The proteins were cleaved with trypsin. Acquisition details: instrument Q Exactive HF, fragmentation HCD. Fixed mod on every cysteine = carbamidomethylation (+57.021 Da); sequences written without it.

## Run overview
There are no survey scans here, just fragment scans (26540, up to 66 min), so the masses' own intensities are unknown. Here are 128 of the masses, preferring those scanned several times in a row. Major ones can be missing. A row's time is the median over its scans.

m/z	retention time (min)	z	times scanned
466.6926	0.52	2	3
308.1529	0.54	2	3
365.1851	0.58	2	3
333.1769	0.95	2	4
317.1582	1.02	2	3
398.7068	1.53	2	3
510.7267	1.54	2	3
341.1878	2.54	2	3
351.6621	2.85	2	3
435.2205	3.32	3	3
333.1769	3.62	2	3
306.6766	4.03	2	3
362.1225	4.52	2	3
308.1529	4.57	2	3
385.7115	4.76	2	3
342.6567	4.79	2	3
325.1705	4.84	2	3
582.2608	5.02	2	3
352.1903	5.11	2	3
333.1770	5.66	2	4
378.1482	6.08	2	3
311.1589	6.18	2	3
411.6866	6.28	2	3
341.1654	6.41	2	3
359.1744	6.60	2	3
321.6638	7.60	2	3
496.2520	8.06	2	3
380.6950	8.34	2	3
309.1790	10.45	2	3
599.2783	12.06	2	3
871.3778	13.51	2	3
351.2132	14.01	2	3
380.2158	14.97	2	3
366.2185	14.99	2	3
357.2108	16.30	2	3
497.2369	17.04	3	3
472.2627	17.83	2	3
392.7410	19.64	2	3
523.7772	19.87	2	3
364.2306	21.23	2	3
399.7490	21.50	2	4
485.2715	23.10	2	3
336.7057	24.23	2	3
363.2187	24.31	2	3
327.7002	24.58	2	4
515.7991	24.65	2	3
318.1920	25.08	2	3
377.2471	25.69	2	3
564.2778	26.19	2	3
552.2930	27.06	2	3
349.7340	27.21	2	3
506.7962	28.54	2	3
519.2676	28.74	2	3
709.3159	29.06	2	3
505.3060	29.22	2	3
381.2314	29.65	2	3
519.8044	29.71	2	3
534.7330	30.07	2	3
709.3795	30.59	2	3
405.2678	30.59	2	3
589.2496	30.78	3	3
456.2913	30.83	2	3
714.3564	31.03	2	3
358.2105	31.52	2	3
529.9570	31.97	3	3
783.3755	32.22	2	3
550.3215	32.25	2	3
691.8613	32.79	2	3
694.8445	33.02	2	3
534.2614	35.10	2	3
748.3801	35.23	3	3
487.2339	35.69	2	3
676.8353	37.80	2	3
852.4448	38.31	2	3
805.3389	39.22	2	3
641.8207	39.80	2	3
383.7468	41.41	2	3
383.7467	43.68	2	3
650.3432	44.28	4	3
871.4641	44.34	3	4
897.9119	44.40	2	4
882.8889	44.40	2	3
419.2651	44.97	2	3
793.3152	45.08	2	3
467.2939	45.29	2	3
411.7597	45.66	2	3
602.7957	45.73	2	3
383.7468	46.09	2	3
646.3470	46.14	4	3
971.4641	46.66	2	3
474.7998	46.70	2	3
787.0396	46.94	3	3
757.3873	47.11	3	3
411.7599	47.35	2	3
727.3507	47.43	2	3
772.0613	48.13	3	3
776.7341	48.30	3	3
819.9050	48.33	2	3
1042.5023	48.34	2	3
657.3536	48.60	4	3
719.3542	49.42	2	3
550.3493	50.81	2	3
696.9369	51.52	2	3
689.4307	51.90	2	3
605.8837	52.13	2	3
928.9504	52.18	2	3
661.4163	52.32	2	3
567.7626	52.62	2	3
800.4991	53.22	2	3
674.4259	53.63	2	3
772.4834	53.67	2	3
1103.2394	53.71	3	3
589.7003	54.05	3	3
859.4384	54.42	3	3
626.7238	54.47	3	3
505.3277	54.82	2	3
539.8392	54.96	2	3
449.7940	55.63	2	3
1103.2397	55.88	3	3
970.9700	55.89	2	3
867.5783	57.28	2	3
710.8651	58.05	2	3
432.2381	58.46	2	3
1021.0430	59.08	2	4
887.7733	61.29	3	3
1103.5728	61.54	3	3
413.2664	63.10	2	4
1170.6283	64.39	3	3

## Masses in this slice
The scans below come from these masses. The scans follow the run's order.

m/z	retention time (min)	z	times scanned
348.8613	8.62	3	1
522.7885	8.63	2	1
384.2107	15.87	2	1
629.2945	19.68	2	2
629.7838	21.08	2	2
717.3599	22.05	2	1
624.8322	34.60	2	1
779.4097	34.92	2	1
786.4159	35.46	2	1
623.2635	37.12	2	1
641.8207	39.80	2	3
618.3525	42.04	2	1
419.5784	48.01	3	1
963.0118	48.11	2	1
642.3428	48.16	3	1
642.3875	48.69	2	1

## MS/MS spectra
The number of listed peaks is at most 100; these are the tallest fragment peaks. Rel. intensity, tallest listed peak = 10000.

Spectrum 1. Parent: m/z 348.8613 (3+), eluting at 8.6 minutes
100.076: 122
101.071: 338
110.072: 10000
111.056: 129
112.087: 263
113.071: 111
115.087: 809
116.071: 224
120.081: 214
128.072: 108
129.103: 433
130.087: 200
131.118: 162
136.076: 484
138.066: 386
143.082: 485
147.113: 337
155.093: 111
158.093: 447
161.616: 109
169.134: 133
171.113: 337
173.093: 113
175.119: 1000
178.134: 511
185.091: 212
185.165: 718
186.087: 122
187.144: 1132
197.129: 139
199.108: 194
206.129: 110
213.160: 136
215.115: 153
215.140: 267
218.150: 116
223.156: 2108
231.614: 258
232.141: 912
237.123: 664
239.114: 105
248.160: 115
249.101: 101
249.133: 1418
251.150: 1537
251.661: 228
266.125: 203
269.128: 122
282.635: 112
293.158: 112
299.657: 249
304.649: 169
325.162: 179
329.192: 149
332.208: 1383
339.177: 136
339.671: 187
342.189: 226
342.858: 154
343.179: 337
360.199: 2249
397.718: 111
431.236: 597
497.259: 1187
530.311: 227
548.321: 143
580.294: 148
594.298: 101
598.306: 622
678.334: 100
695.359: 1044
Best candidate: HIVPTHQGR
Estimated probability: 0.99
Close rivals: none
Assigned peaks:
101.071 → immonium Q
110.072 → immonium H
112.087 → immonium R-NH3
158.093 → y1-NH3
169.134 → int. VP-CO
171.113 → int. PT-CO
175.119 → y1
185.165 → int. IV-CO
186.087 → int. QG
197.129 → int. VP
199.108 → int. PT
213.160 → int. IV
215.115 → y2-NH3
223.156 → a2
232.141 → y2
239.114 → int. TH
249.133 → y4 2+
251.150 → b2
266.125 → int. HQ
299.657 → y5 2+
332.208 → b3-H2O
339.177 → y6-H2O 2+
339.671 → y6-NH3 2+
342.189 → y3-H2O
342.858 → prec-H2O 3+
360.199 → y3
397.718 → y7 2+
497.259 → y4
530.311 → b5-H2O
548.321 → b5
580.294 → y5-H2O
598.306 → y5
678.334 → y6-NH3
695.359 → y6

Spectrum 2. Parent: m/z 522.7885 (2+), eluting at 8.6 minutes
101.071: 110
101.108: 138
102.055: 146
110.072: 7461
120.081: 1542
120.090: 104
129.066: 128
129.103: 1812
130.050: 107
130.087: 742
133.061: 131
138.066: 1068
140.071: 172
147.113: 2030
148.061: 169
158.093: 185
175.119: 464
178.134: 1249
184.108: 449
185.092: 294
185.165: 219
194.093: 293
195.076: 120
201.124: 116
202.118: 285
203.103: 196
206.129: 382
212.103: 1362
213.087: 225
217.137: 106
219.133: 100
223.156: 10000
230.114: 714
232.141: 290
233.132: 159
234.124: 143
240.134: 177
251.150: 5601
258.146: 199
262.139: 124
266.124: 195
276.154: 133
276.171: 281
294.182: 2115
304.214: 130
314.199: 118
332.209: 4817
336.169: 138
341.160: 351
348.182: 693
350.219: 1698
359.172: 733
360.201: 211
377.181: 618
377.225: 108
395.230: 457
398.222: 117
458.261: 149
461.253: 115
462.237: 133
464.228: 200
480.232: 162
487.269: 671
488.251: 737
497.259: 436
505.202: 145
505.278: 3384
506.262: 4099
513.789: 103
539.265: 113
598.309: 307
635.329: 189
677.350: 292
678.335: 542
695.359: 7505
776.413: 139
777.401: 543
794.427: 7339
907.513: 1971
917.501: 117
The same neutral mass as scan 1, in a different charge state and at about the same time. Shared peaks include that scan's b2, y1, y2, y3, y4, y5 and y6.
Best candidate: HIVPTHQGR
Estimated probability: 0.99
Close rivals: none
Assigned peaks:
101.071 → immonium Q
110.072 → immonium H
158.093 → y1-NH3
175.119 → y1
223.156 → a2
232.141 → y2
251.150 → b2
266.124 → int. HQ
332.209 → b3-H2O
336.169 → int. PTH
348.182 → y6 2+
350.219 → b3
360.201 → y3
464.228 → int. PTHQ
480.232 → y4-NH3
497.259 → y4
513.789 → prec-H2O 2+
598.309 → y5
677.350 → y6-H2O
678.335 → y6-NH3
695.359 → y6
776.413 → y7-H2O
777.401 → y7-NH3
794.427 → y7
907.513 → y8

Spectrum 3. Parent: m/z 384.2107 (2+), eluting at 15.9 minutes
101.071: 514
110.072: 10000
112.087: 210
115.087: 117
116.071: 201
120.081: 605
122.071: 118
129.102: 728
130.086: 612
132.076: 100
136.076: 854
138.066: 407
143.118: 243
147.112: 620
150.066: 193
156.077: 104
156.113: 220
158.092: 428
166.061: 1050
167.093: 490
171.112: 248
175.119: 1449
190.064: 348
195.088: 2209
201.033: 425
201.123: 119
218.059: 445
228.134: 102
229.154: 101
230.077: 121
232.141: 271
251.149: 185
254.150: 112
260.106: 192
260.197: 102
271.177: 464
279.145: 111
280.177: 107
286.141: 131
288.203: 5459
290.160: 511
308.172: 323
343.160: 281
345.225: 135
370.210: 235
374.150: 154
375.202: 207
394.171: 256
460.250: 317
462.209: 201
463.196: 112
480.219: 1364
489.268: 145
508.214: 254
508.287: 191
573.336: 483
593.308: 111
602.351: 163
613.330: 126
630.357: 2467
Best candidate: HGIGDLR
Estimated probability: 0.99
Close rivals: none
Assigned peaks:
110.072 → immonium H
112.087 → immonium R-NH3
143.118 → int. GI-CO
158.092 → y1-NH3
167.093 → a2
171.112 → int. GI
175.119 → y1
195.088 → b2
228.134 → int. GIG
271.177 → y2-NH3
280.177 → a3
286.141 → int. IGD
288.203 → y2
290.160 → b3-H2O
308.172 → b3
343.160 → int. GIGD
375.202 → prec-H2O 2+
460.250 → y4
462.209 → b5-H2O
480.219 → b5
573.336 → y5
593.308 → b6
613.330 → y6-NH3
630.357 → y6

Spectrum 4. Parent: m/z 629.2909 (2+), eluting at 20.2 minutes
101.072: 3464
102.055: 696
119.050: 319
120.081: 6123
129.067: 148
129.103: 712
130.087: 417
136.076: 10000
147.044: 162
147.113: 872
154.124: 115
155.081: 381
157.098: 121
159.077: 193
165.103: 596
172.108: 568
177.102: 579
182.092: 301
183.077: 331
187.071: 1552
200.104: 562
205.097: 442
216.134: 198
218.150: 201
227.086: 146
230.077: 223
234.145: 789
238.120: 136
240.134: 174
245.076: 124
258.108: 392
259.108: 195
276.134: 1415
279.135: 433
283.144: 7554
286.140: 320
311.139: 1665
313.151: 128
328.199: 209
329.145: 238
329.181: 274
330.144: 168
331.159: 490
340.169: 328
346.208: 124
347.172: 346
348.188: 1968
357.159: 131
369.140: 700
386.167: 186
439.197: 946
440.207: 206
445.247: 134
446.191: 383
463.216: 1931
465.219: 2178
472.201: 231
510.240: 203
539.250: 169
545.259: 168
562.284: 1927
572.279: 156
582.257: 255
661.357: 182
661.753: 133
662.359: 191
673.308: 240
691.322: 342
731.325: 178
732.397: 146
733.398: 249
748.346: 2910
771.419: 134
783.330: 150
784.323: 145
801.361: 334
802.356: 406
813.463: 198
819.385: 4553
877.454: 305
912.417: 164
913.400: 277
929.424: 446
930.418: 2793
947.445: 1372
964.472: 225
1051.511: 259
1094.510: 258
Best candidate: YFQAGEVDNSK
Estimated probability: 0.99
Close rivals: none
Assigned peaks:
101.072 → immonium Q
102.055 → immonium E
120.081 → immonium F
129.067 → int. AG
129.103 → y1-H2O
130.087 → y1-NH3
136.076 → immonium Y
147.113 → y1
159.077 → int. GE-CO
172.108 → int. QA-CO
187.071 → int. GE
200.104 → int. QA
216.134 → y2-H2O
230.077 → int. DN
234.145 → y2
258.108 → int. AGE
276.134 → int. FQ
283.144 → a2
286.140 → int. GEV
311.139 → b2
329.145 → int. VDN
331.159 → y3-NH3
347.172 → int. FQA
348.188 → y3
386.167 → int. QAGE
439.197 → b3
446.191 → y4-NH3
463.216 → y4
465.219 → y9-H2O 2+
510.240 → b4
539.250 → y10-NH3 2+
545.259 → y5-NH3
562.284 → y5
691.322 → y6
731.325 → y7-NH3
748.346 → y7
802.356 → y8-NH3
819.385 → y8
930.418 → y9-NH3
947.445 → y9
1094.510 → y10

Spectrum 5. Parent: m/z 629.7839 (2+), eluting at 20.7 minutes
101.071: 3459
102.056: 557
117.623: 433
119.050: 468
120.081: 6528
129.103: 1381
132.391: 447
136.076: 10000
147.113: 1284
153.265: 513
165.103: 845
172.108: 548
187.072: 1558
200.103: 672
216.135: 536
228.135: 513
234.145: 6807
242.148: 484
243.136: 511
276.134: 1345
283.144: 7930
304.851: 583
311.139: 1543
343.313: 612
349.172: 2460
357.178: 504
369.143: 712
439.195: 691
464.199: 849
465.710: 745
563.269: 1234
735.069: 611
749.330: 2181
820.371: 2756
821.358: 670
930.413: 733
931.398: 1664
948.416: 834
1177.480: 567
Relative to scan 4, this peptide measures about 0.99 Da heavier. The peaks in common include scan 4's b2, b3, y1 and y2. Shifted by that mass: that scan's y3 to 349.172, y4 to 464.199, y5 to 563.269, y7 to 749.330, y8 to 820.371.
Best candidate: YFQAGEVDN(deam)SK
Estimated probability: 0.99
Close rivals: none
Assigned peaks:
101.071 → immonium Q
102.056 → immonium E
120.081 → immonium F
129.103 → y1-H2O
136.076 → immonium Y
147.113 → y1
172.108 → int. QA-CO
187.072 → int. GE
200.103 → int. QA
216.135 → y2-H2O
234.145 → y2
276.134 → int. FQ
283.144 → a2
311.139 → b2
349.172 → y3
357.178 → int. AGEV
439.195 → b3
464.199 → y4
465.710 → y9-H2O 2+
563.269 → y5
749.330 → y7
820.371 → y8
930.413 → y9-H2O
931.398 → y9-NH3

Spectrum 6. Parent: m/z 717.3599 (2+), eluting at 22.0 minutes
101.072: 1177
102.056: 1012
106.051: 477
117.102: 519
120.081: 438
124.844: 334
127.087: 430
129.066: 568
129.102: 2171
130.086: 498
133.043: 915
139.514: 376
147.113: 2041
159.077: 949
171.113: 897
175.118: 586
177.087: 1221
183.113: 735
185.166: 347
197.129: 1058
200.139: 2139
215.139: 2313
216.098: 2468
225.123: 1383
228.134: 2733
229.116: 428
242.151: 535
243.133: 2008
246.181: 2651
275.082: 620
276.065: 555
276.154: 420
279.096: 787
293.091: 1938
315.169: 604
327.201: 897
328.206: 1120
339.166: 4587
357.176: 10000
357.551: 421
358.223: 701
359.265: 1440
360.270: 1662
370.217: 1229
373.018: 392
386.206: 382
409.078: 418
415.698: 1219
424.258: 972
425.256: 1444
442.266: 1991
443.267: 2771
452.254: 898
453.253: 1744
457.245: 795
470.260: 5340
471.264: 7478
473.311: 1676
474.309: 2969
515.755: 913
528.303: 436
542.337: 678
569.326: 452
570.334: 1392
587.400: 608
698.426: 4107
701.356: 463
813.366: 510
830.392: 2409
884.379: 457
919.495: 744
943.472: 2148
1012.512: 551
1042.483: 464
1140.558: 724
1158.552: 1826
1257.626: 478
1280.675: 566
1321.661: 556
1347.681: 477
Best candidate: KIESNEEISQVAS
Estimated probability: 0.90
Close rivals: none
Assigned peaks:
101.072 → immonium Q
102.056 → immonium E
106.051 → y1
159.077 → y2-H2O
177.087 → y2
276.154 → y3
386.206 → y4-H2O
415.698 → b7 2+
515.755 → b9 2+
701.356 → b6
813.366 → b7-NH3
830.392 → b7
943.472 → b8
1012.512 → b9-H2O
1140.558 → b10-H2O
1158.552 → b10
1257.626 → b11

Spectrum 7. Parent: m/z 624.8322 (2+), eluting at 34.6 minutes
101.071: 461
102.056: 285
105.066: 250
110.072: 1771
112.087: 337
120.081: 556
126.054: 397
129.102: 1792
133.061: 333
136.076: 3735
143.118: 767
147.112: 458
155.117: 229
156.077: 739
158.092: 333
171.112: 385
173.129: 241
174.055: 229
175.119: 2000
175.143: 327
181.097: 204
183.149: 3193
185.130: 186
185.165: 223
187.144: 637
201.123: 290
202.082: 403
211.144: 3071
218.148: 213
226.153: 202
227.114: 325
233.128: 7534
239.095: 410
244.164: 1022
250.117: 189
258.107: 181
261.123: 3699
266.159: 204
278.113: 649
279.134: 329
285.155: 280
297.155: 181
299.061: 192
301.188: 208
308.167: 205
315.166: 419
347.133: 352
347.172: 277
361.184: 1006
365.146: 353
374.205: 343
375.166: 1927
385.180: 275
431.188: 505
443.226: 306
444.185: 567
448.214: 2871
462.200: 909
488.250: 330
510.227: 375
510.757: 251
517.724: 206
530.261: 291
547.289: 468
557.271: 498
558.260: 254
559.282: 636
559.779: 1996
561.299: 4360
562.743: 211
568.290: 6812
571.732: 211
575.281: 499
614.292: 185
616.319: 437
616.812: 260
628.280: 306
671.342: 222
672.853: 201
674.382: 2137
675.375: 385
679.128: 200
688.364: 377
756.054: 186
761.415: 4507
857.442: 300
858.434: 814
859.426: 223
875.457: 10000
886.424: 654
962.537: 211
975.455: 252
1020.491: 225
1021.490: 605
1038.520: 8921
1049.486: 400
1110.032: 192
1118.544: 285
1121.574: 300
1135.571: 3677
Best candidate: IPYNSLISGER
Estimated probability: 0.99
Close rivals: none
Assigned peaks:
102.056 → immonium E
112.087 → immonium R-NH3
136.076 → immonium Y
158.092 → y1-NH3
173.129 → int. SL-CO
175.119 → y1
183.149 → a2
201.123 → int. SL
202.082 → int. NS
211.144 → b2
233.128 → int. PY-CO
250.117 → int. YN-CO
261.123 → int. PY
278.113 → int. YN
297.155 → int. NSL-H2O
315.166 → int. NSL
347.133 → int. YNS-H2O
361.184 → y3
365.146 → int. YNS
374.205 → b3
375.166 → int. PYN
431.188 → y4-NH3
448.214 → y4
462.200 → int. PYNS
488.250 → b4
510.757 → y9-H2O 2+
547.289 → a5
557.271 → b5-H2O
558.260 → b5-NH3
559.282 → y10-H2O 2+
559.779 → y10-NH3 2+
561.299 → y5
568.290 → y10 2+
575.281 → b5
616.319 → prec-NH3 2+
671.342 → b6-NH3
674.382 → y6
688.364 → b6
761.415 → y7
857.442 → y8-H2O
858.434 → y8-NH3
875.457 → y8
1021.490 → y9-NH3
1038.520 → y9
1118.544 → y10-NH3
1135.571 → y10

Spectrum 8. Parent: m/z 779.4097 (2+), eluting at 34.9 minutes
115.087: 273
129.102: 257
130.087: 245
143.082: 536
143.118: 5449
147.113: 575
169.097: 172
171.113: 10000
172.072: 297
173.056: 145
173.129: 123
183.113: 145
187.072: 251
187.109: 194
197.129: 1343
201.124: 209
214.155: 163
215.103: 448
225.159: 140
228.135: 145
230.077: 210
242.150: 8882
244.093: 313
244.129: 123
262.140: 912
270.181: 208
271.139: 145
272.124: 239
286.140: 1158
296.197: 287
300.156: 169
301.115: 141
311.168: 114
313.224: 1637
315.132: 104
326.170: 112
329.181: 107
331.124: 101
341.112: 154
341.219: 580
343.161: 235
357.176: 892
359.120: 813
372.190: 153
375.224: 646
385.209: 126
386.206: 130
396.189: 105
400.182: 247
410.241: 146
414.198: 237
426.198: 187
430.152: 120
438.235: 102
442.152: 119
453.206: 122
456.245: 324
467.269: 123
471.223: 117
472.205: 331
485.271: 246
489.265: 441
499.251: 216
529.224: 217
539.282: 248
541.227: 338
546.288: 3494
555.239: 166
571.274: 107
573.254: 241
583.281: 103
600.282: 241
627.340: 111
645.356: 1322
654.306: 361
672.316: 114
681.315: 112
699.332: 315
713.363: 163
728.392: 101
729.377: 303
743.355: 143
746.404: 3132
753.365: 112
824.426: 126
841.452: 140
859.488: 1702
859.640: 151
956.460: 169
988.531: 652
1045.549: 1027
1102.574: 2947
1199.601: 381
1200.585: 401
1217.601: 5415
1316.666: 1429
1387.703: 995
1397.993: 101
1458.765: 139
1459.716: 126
Best candidate: VAAVDGGEITVGNLDK
Estimated probability: 0.99
Close rivals: none
Assigned peaks:
115.087 → int. AA-CO
129.102 → y1-H2O
130.087 → y1-NH3
143.082 → int. AA
143.118 → a2
147.113 → y1
171.113 → b2
172.072 → int. GN
173.056 → int. DG
173.129 → int. TV-CO
183.113 → int. TV-H2O
187.072 → int. GE
187.109 → int. VD-CO
201.124 → int. TV
214.155 → a3
215.103 → int. VD
228.135 → int. NL
230.077 → int. DGG
242.150 → b3
244.093 → int. GGE
244.129 → y2-H2O
262.140 → y2
271.139 → int. VGN
272.124 → int. VDG
286.140 → int. AVD
300.156 → int. GEI
313.224 → a4
341.219 → b4
343.161 → int. NLD
357.176 → int. AAVD
359.120 → int. DGGE
372.190 → int. TVGN
375.224 → y3
400.182 → int. GNLD
438.235 → b5-H2O
456.245 → b5
489.265 → y4
546.288 → y5
627.340 → y6-H2O
645.356 → y6
681.315 → b8-H2O
699.332 → b8
728.392 → y7-H2O
729.377 → y7-NH3
746.404 → y7
859.488 → y8
988.531 → y9
1045.549 → y10
1102.574 → y11
1217.601 → y12
1316.666 → y13
1387.703 → y14

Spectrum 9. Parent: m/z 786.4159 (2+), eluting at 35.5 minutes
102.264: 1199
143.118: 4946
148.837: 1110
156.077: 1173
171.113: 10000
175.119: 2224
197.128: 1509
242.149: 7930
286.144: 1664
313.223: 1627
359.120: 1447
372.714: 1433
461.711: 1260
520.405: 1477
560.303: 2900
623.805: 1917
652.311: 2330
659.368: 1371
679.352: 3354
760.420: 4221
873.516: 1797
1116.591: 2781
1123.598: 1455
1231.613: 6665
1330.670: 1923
Best candidate: unknown

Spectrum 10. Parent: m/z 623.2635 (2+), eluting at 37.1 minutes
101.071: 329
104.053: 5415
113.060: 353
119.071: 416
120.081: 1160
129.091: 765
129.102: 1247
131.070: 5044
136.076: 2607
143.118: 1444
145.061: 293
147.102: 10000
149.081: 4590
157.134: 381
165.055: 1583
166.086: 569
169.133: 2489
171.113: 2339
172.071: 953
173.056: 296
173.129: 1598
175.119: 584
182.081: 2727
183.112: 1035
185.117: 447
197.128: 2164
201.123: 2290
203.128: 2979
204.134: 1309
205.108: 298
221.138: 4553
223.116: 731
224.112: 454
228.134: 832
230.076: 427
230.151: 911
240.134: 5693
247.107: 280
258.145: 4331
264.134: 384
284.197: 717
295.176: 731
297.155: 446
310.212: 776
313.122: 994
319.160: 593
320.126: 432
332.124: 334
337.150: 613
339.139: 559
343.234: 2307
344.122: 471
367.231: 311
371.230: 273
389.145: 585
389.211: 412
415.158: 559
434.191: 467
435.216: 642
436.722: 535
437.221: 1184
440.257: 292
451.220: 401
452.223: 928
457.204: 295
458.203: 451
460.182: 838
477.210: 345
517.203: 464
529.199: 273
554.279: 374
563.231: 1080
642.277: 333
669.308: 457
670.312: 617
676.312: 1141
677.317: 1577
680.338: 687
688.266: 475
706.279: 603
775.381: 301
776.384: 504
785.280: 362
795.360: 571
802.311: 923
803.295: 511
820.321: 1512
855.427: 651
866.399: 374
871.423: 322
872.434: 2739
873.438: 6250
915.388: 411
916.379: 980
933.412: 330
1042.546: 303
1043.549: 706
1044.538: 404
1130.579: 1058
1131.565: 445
Best candidate: QYGGAGGDNLMY
Estimated probability: 0.90
Close rivals: none
Assigned peaks:
101.071 → a1
104.053 → immonium M
136.076 → immonium Y
182.081 → y1
264.134 → a2
313.122 → y2
332.124 → b3-NH3
389.145 → b4-NH3
460.182 → b5-NH3
477.210 → b5
517.203 → b6-NH3
688.266 → b8-H2O
706.279 → b8
802.311 → b9-H2O
803.295 → b9-NH3
820.321 → b9
915.388 → b10-H2O
916.379 → b10-NH3
933.412 → b10

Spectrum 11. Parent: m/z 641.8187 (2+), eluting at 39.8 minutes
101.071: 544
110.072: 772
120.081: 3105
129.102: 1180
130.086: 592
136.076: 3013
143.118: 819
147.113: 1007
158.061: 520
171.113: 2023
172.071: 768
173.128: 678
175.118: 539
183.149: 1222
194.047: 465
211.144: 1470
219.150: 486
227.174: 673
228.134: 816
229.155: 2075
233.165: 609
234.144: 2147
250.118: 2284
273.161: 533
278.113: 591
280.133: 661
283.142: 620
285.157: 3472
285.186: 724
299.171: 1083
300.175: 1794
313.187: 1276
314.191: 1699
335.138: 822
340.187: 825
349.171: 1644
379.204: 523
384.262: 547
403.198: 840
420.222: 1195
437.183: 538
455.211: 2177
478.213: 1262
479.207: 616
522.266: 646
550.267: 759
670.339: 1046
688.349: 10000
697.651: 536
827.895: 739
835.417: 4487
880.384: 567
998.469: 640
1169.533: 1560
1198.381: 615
Best candidate: LGNYFPLEDSK
Estimated probability: 0.99
Close rivals: none
Assigned peaks:
120.081 → immonium F
129.102 → y1-H2O
130.086 → y1-NH3
136.076 → immonium Y
143.118 → a2
147.113 → y1
171.113 → b2
172.071 → int. GN
183.149 → int. PL-CO
211.144 → int. PL
234.144 → y2
250.118 → int. NY-CO
278.113 → int. NY
285.157 → b3
340.187 → int. PLE
349.171 → y3
455.211 → int. PLED
478.213 → y4
670.339 → y6-H2O
688.349 → y6
835.417 → y7

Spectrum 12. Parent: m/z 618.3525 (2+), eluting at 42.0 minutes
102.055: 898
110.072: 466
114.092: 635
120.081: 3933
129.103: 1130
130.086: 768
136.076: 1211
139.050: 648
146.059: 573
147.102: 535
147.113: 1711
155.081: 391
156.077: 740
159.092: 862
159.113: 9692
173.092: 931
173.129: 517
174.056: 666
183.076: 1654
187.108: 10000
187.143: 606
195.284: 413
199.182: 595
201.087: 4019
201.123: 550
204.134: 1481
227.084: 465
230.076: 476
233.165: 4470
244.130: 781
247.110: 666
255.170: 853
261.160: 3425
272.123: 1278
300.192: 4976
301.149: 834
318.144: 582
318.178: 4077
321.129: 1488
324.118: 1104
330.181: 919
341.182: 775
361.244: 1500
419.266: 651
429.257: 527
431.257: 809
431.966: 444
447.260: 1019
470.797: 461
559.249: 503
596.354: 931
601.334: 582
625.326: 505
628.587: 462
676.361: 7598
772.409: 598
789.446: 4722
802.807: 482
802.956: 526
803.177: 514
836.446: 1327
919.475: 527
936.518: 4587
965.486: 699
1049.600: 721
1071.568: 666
Best candidate: SVIFLGSTINGK
Estimated probability: 0.99
Close rivals: none
Assigned peaks:
120.081 → immonium F
129.103 → y1-H2O
130.086 → y1-NH3
147.113 → y1
159.113 → a2
187.108 → b2
204.134 → y2
233.165 → int. IF-CO
261.160 → int. IF
300.192 → b3
301.149 → y3-NH3
318.178 → y3
419.266 → a4
431.257 → y4
447.260 → b4
601.334 → y6-H2O
676.361 → y7
789.446 → y8
936.518 → y9
1049.600 → y10

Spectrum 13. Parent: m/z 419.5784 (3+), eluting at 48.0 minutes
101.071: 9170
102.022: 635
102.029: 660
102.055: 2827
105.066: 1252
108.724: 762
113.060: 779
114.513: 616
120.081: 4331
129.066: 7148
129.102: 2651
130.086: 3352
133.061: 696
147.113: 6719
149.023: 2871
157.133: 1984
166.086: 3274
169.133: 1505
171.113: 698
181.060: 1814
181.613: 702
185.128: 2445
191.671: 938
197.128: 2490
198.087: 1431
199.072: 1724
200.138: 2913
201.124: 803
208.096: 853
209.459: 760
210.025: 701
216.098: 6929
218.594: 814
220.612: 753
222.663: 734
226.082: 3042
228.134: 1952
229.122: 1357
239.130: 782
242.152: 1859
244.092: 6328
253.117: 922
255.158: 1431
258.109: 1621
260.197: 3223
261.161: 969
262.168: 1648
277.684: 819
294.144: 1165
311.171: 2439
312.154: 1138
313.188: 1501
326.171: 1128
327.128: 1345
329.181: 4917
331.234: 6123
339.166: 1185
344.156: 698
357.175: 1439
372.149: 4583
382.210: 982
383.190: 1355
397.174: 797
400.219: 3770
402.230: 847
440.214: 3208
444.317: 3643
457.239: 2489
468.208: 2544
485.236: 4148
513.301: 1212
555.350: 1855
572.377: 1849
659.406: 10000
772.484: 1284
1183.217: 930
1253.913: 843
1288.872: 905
Best candidate: GAENILSQIAIK
Estimated probability: 0.99
Close rivals: none
Assigned peaks:
101.071 → a2
102.055 → immonium E
129.066 → b2
129.102 → y1-H2O
130.086 → y1-NH3
147.113 → y1
222.663 → y4 2+
258.109 → b3
260.197 → y2
311.171 → int. LSQ-H2O
313.188 → int. QIA
329.181 → int. LSQ
331.234 → y3
339.166 → int. ENI-H2O
344.156 → a4
357.175 → int. ENI
372.149 → b4
400.219 → int. SQIA
444.317 → y4
457.239 → a5
468.208 → b5-NH3
485.236 → b5
555.350 → y5-NH3
572.377 → y5
659.406 → y6

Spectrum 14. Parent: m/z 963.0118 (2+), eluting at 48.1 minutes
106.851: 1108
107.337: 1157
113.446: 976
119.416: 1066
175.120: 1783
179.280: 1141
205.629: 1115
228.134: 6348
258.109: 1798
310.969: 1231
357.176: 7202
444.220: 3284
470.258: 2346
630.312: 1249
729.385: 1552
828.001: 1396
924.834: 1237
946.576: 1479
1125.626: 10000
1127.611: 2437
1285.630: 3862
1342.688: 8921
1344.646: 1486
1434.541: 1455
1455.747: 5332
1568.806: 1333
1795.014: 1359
Best candidate: VQEILGCPISVVSVGPDR
Estimated probability: 0.99
Close rivals: none
Assigned peaks:
175.120 → y1
228.134 → b2
258.109 → int. QE
357.176 → b3
444.220 → y4
470.258 → b4
630.312 → y6
729.385 → y7
1125.626 → y11
1342.688 → y13
1455.747 → y14

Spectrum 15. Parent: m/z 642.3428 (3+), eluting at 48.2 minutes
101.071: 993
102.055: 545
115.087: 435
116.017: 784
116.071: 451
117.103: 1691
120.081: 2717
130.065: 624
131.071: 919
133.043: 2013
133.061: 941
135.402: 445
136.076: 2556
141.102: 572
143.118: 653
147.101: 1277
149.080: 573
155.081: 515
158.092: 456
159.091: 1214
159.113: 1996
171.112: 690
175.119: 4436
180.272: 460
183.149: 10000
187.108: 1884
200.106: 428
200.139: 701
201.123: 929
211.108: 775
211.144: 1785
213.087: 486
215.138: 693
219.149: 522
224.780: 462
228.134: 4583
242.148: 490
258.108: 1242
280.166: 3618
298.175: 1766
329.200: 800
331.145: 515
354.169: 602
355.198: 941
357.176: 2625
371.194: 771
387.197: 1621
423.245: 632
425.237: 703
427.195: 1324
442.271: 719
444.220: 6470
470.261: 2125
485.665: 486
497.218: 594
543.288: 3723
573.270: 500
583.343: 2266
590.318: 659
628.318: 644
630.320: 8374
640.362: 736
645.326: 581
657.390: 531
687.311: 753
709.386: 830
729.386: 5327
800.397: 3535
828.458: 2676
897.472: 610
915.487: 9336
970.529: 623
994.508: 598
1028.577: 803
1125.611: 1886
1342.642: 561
Same neutral mass as scan 14, at another charge and at about the same time. Recurring here: that scan's b2, b3, b4, y1, y4, y6 and y7.
Best candidate: VQEILGCPISVVSVGPDR
Estimated probability: 0.99
Close rivals: none
Assigned peaks:
101.071 → immonium Q
102.055 → immonium E
133.043 → immonium C(cam)
143.118 → int. LG-CO
155.081 → int. GP
158.092 → y1-NH3
159.113 → int. SV-CO
171.112 → int. LG
175.119 → y1
183.149 → int. PI-CO
187.108 → int. SV
200.139 → a2
201.123 → int. IS
211.108 → b2-NH3
211.144 → int. PI
213.087 → int. PD
228.134 → b2
258.108 → int. QE
280.166 → int. PIS-H2O
298.175 → int. PIS
331.145 → int. LGC
357.176 → b3
371.194 → int. QEI
387.197 → y3
427.195 → y4-NH3
444.220 → y4
470.261 → b4
543.288 → y5
583.343 → b5
630.320 → y6
640.362 → b6
729.386 → y7
800.397 → b7
828.458 → y8
897.472 → y9-H2O
915.487 → y9
1028.577 → y10

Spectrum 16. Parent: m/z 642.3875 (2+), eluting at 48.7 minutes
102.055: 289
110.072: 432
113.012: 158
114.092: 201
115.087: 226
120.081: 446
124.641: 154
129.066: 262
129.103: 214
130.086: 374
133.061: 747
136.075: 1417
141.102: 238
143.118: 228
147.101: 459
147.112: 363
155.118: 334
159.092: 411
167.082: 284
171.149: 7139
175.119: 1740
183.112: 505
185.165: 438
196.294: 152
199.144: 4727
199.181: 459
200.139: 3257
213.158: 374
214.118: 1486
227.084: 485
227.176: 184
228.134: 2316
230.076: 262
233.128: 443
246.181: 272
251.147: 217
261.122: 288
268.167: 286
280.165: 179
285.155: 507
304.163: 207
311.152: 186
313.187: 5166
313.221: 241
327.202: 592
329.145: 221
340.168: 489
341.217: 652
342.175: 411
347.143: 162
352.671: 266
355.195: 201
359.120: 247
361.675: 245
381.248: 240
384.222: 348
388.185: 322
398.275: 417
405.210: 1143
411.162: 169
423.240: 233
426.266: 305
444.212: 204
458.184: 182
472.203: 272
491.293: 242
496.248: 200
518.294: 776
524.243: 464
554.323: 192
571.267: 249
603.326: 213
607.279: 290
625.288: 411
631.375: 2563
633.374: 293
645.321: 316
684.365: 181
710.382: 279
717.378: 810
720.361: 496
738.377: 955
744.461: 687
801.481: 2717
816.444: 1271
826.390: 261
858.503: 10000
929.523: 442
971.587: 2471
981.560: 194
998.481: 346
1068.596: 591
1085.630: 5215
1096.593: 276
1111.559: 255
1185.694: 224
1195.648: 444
Best candidate: VVNLGGILITER
Estimated probability: 0.99
Close rivals: none
Assigned peaks:
102.055 → immonium E
171.149 → a2
175.119 → y1
199.144 → b2
199.181 → int. IL-CO
200.139 → int. NL-CO
214.118 → int. VN
227.176 → int. IL
228.134 → int. NL
285.155 → int. NLG
304.163 → y2
313.187 → b3
327.202 → int. VNL
341.217 → int. LGGI
342.175 → int. NLGG
384.222 → int. VNLG
388.185 → y3-NH3
398.275 → a4
405.210 → y3
426.266 → b4
518.294 → y4
631.375 → y5
744.461 → y6
801.481 → y7
858.503 → y8
971.587 → y9
1068.596 → y10-NH3
1085.630 → y10
Apparently also in the isolation window: GTDHITLPYIVNDELVK/3 at m/z 643.01, with y1 147.112, y2 246.181, b4 411.162, b5 524.243, y6 717.378, b7 738.377, y7 816.444, y8 929.523

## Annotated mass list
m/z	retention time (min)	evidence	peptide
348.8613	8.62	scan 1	HIVPTHQGR
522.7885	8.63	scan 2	HIVPTHQGR
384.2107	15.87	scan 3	HGIGDLR
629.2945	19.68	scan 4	YFQAGEVDNSK
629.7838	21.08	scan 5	YFQAGEVDN(deam)SK
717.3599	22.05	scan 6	KIESNEEISQVAS
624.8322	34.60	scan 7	IPYNSLISGER
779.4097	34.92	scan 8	VAAVDGGEITVGNLDK
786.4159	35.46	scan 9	unassigned
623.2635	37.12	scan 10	QYGGAGGDNLMY
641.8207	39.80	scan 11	LGNYFPLEDSK
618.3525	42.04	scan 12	SVIFLGSTINGK
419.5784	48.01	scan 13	GAENILSQIAIK
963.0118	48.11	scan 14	VQEILGCPISVVSVGPDR
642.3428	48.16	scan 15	VQEILGCPISVVSVGPDR
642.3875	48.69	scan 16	VVNLGGILITER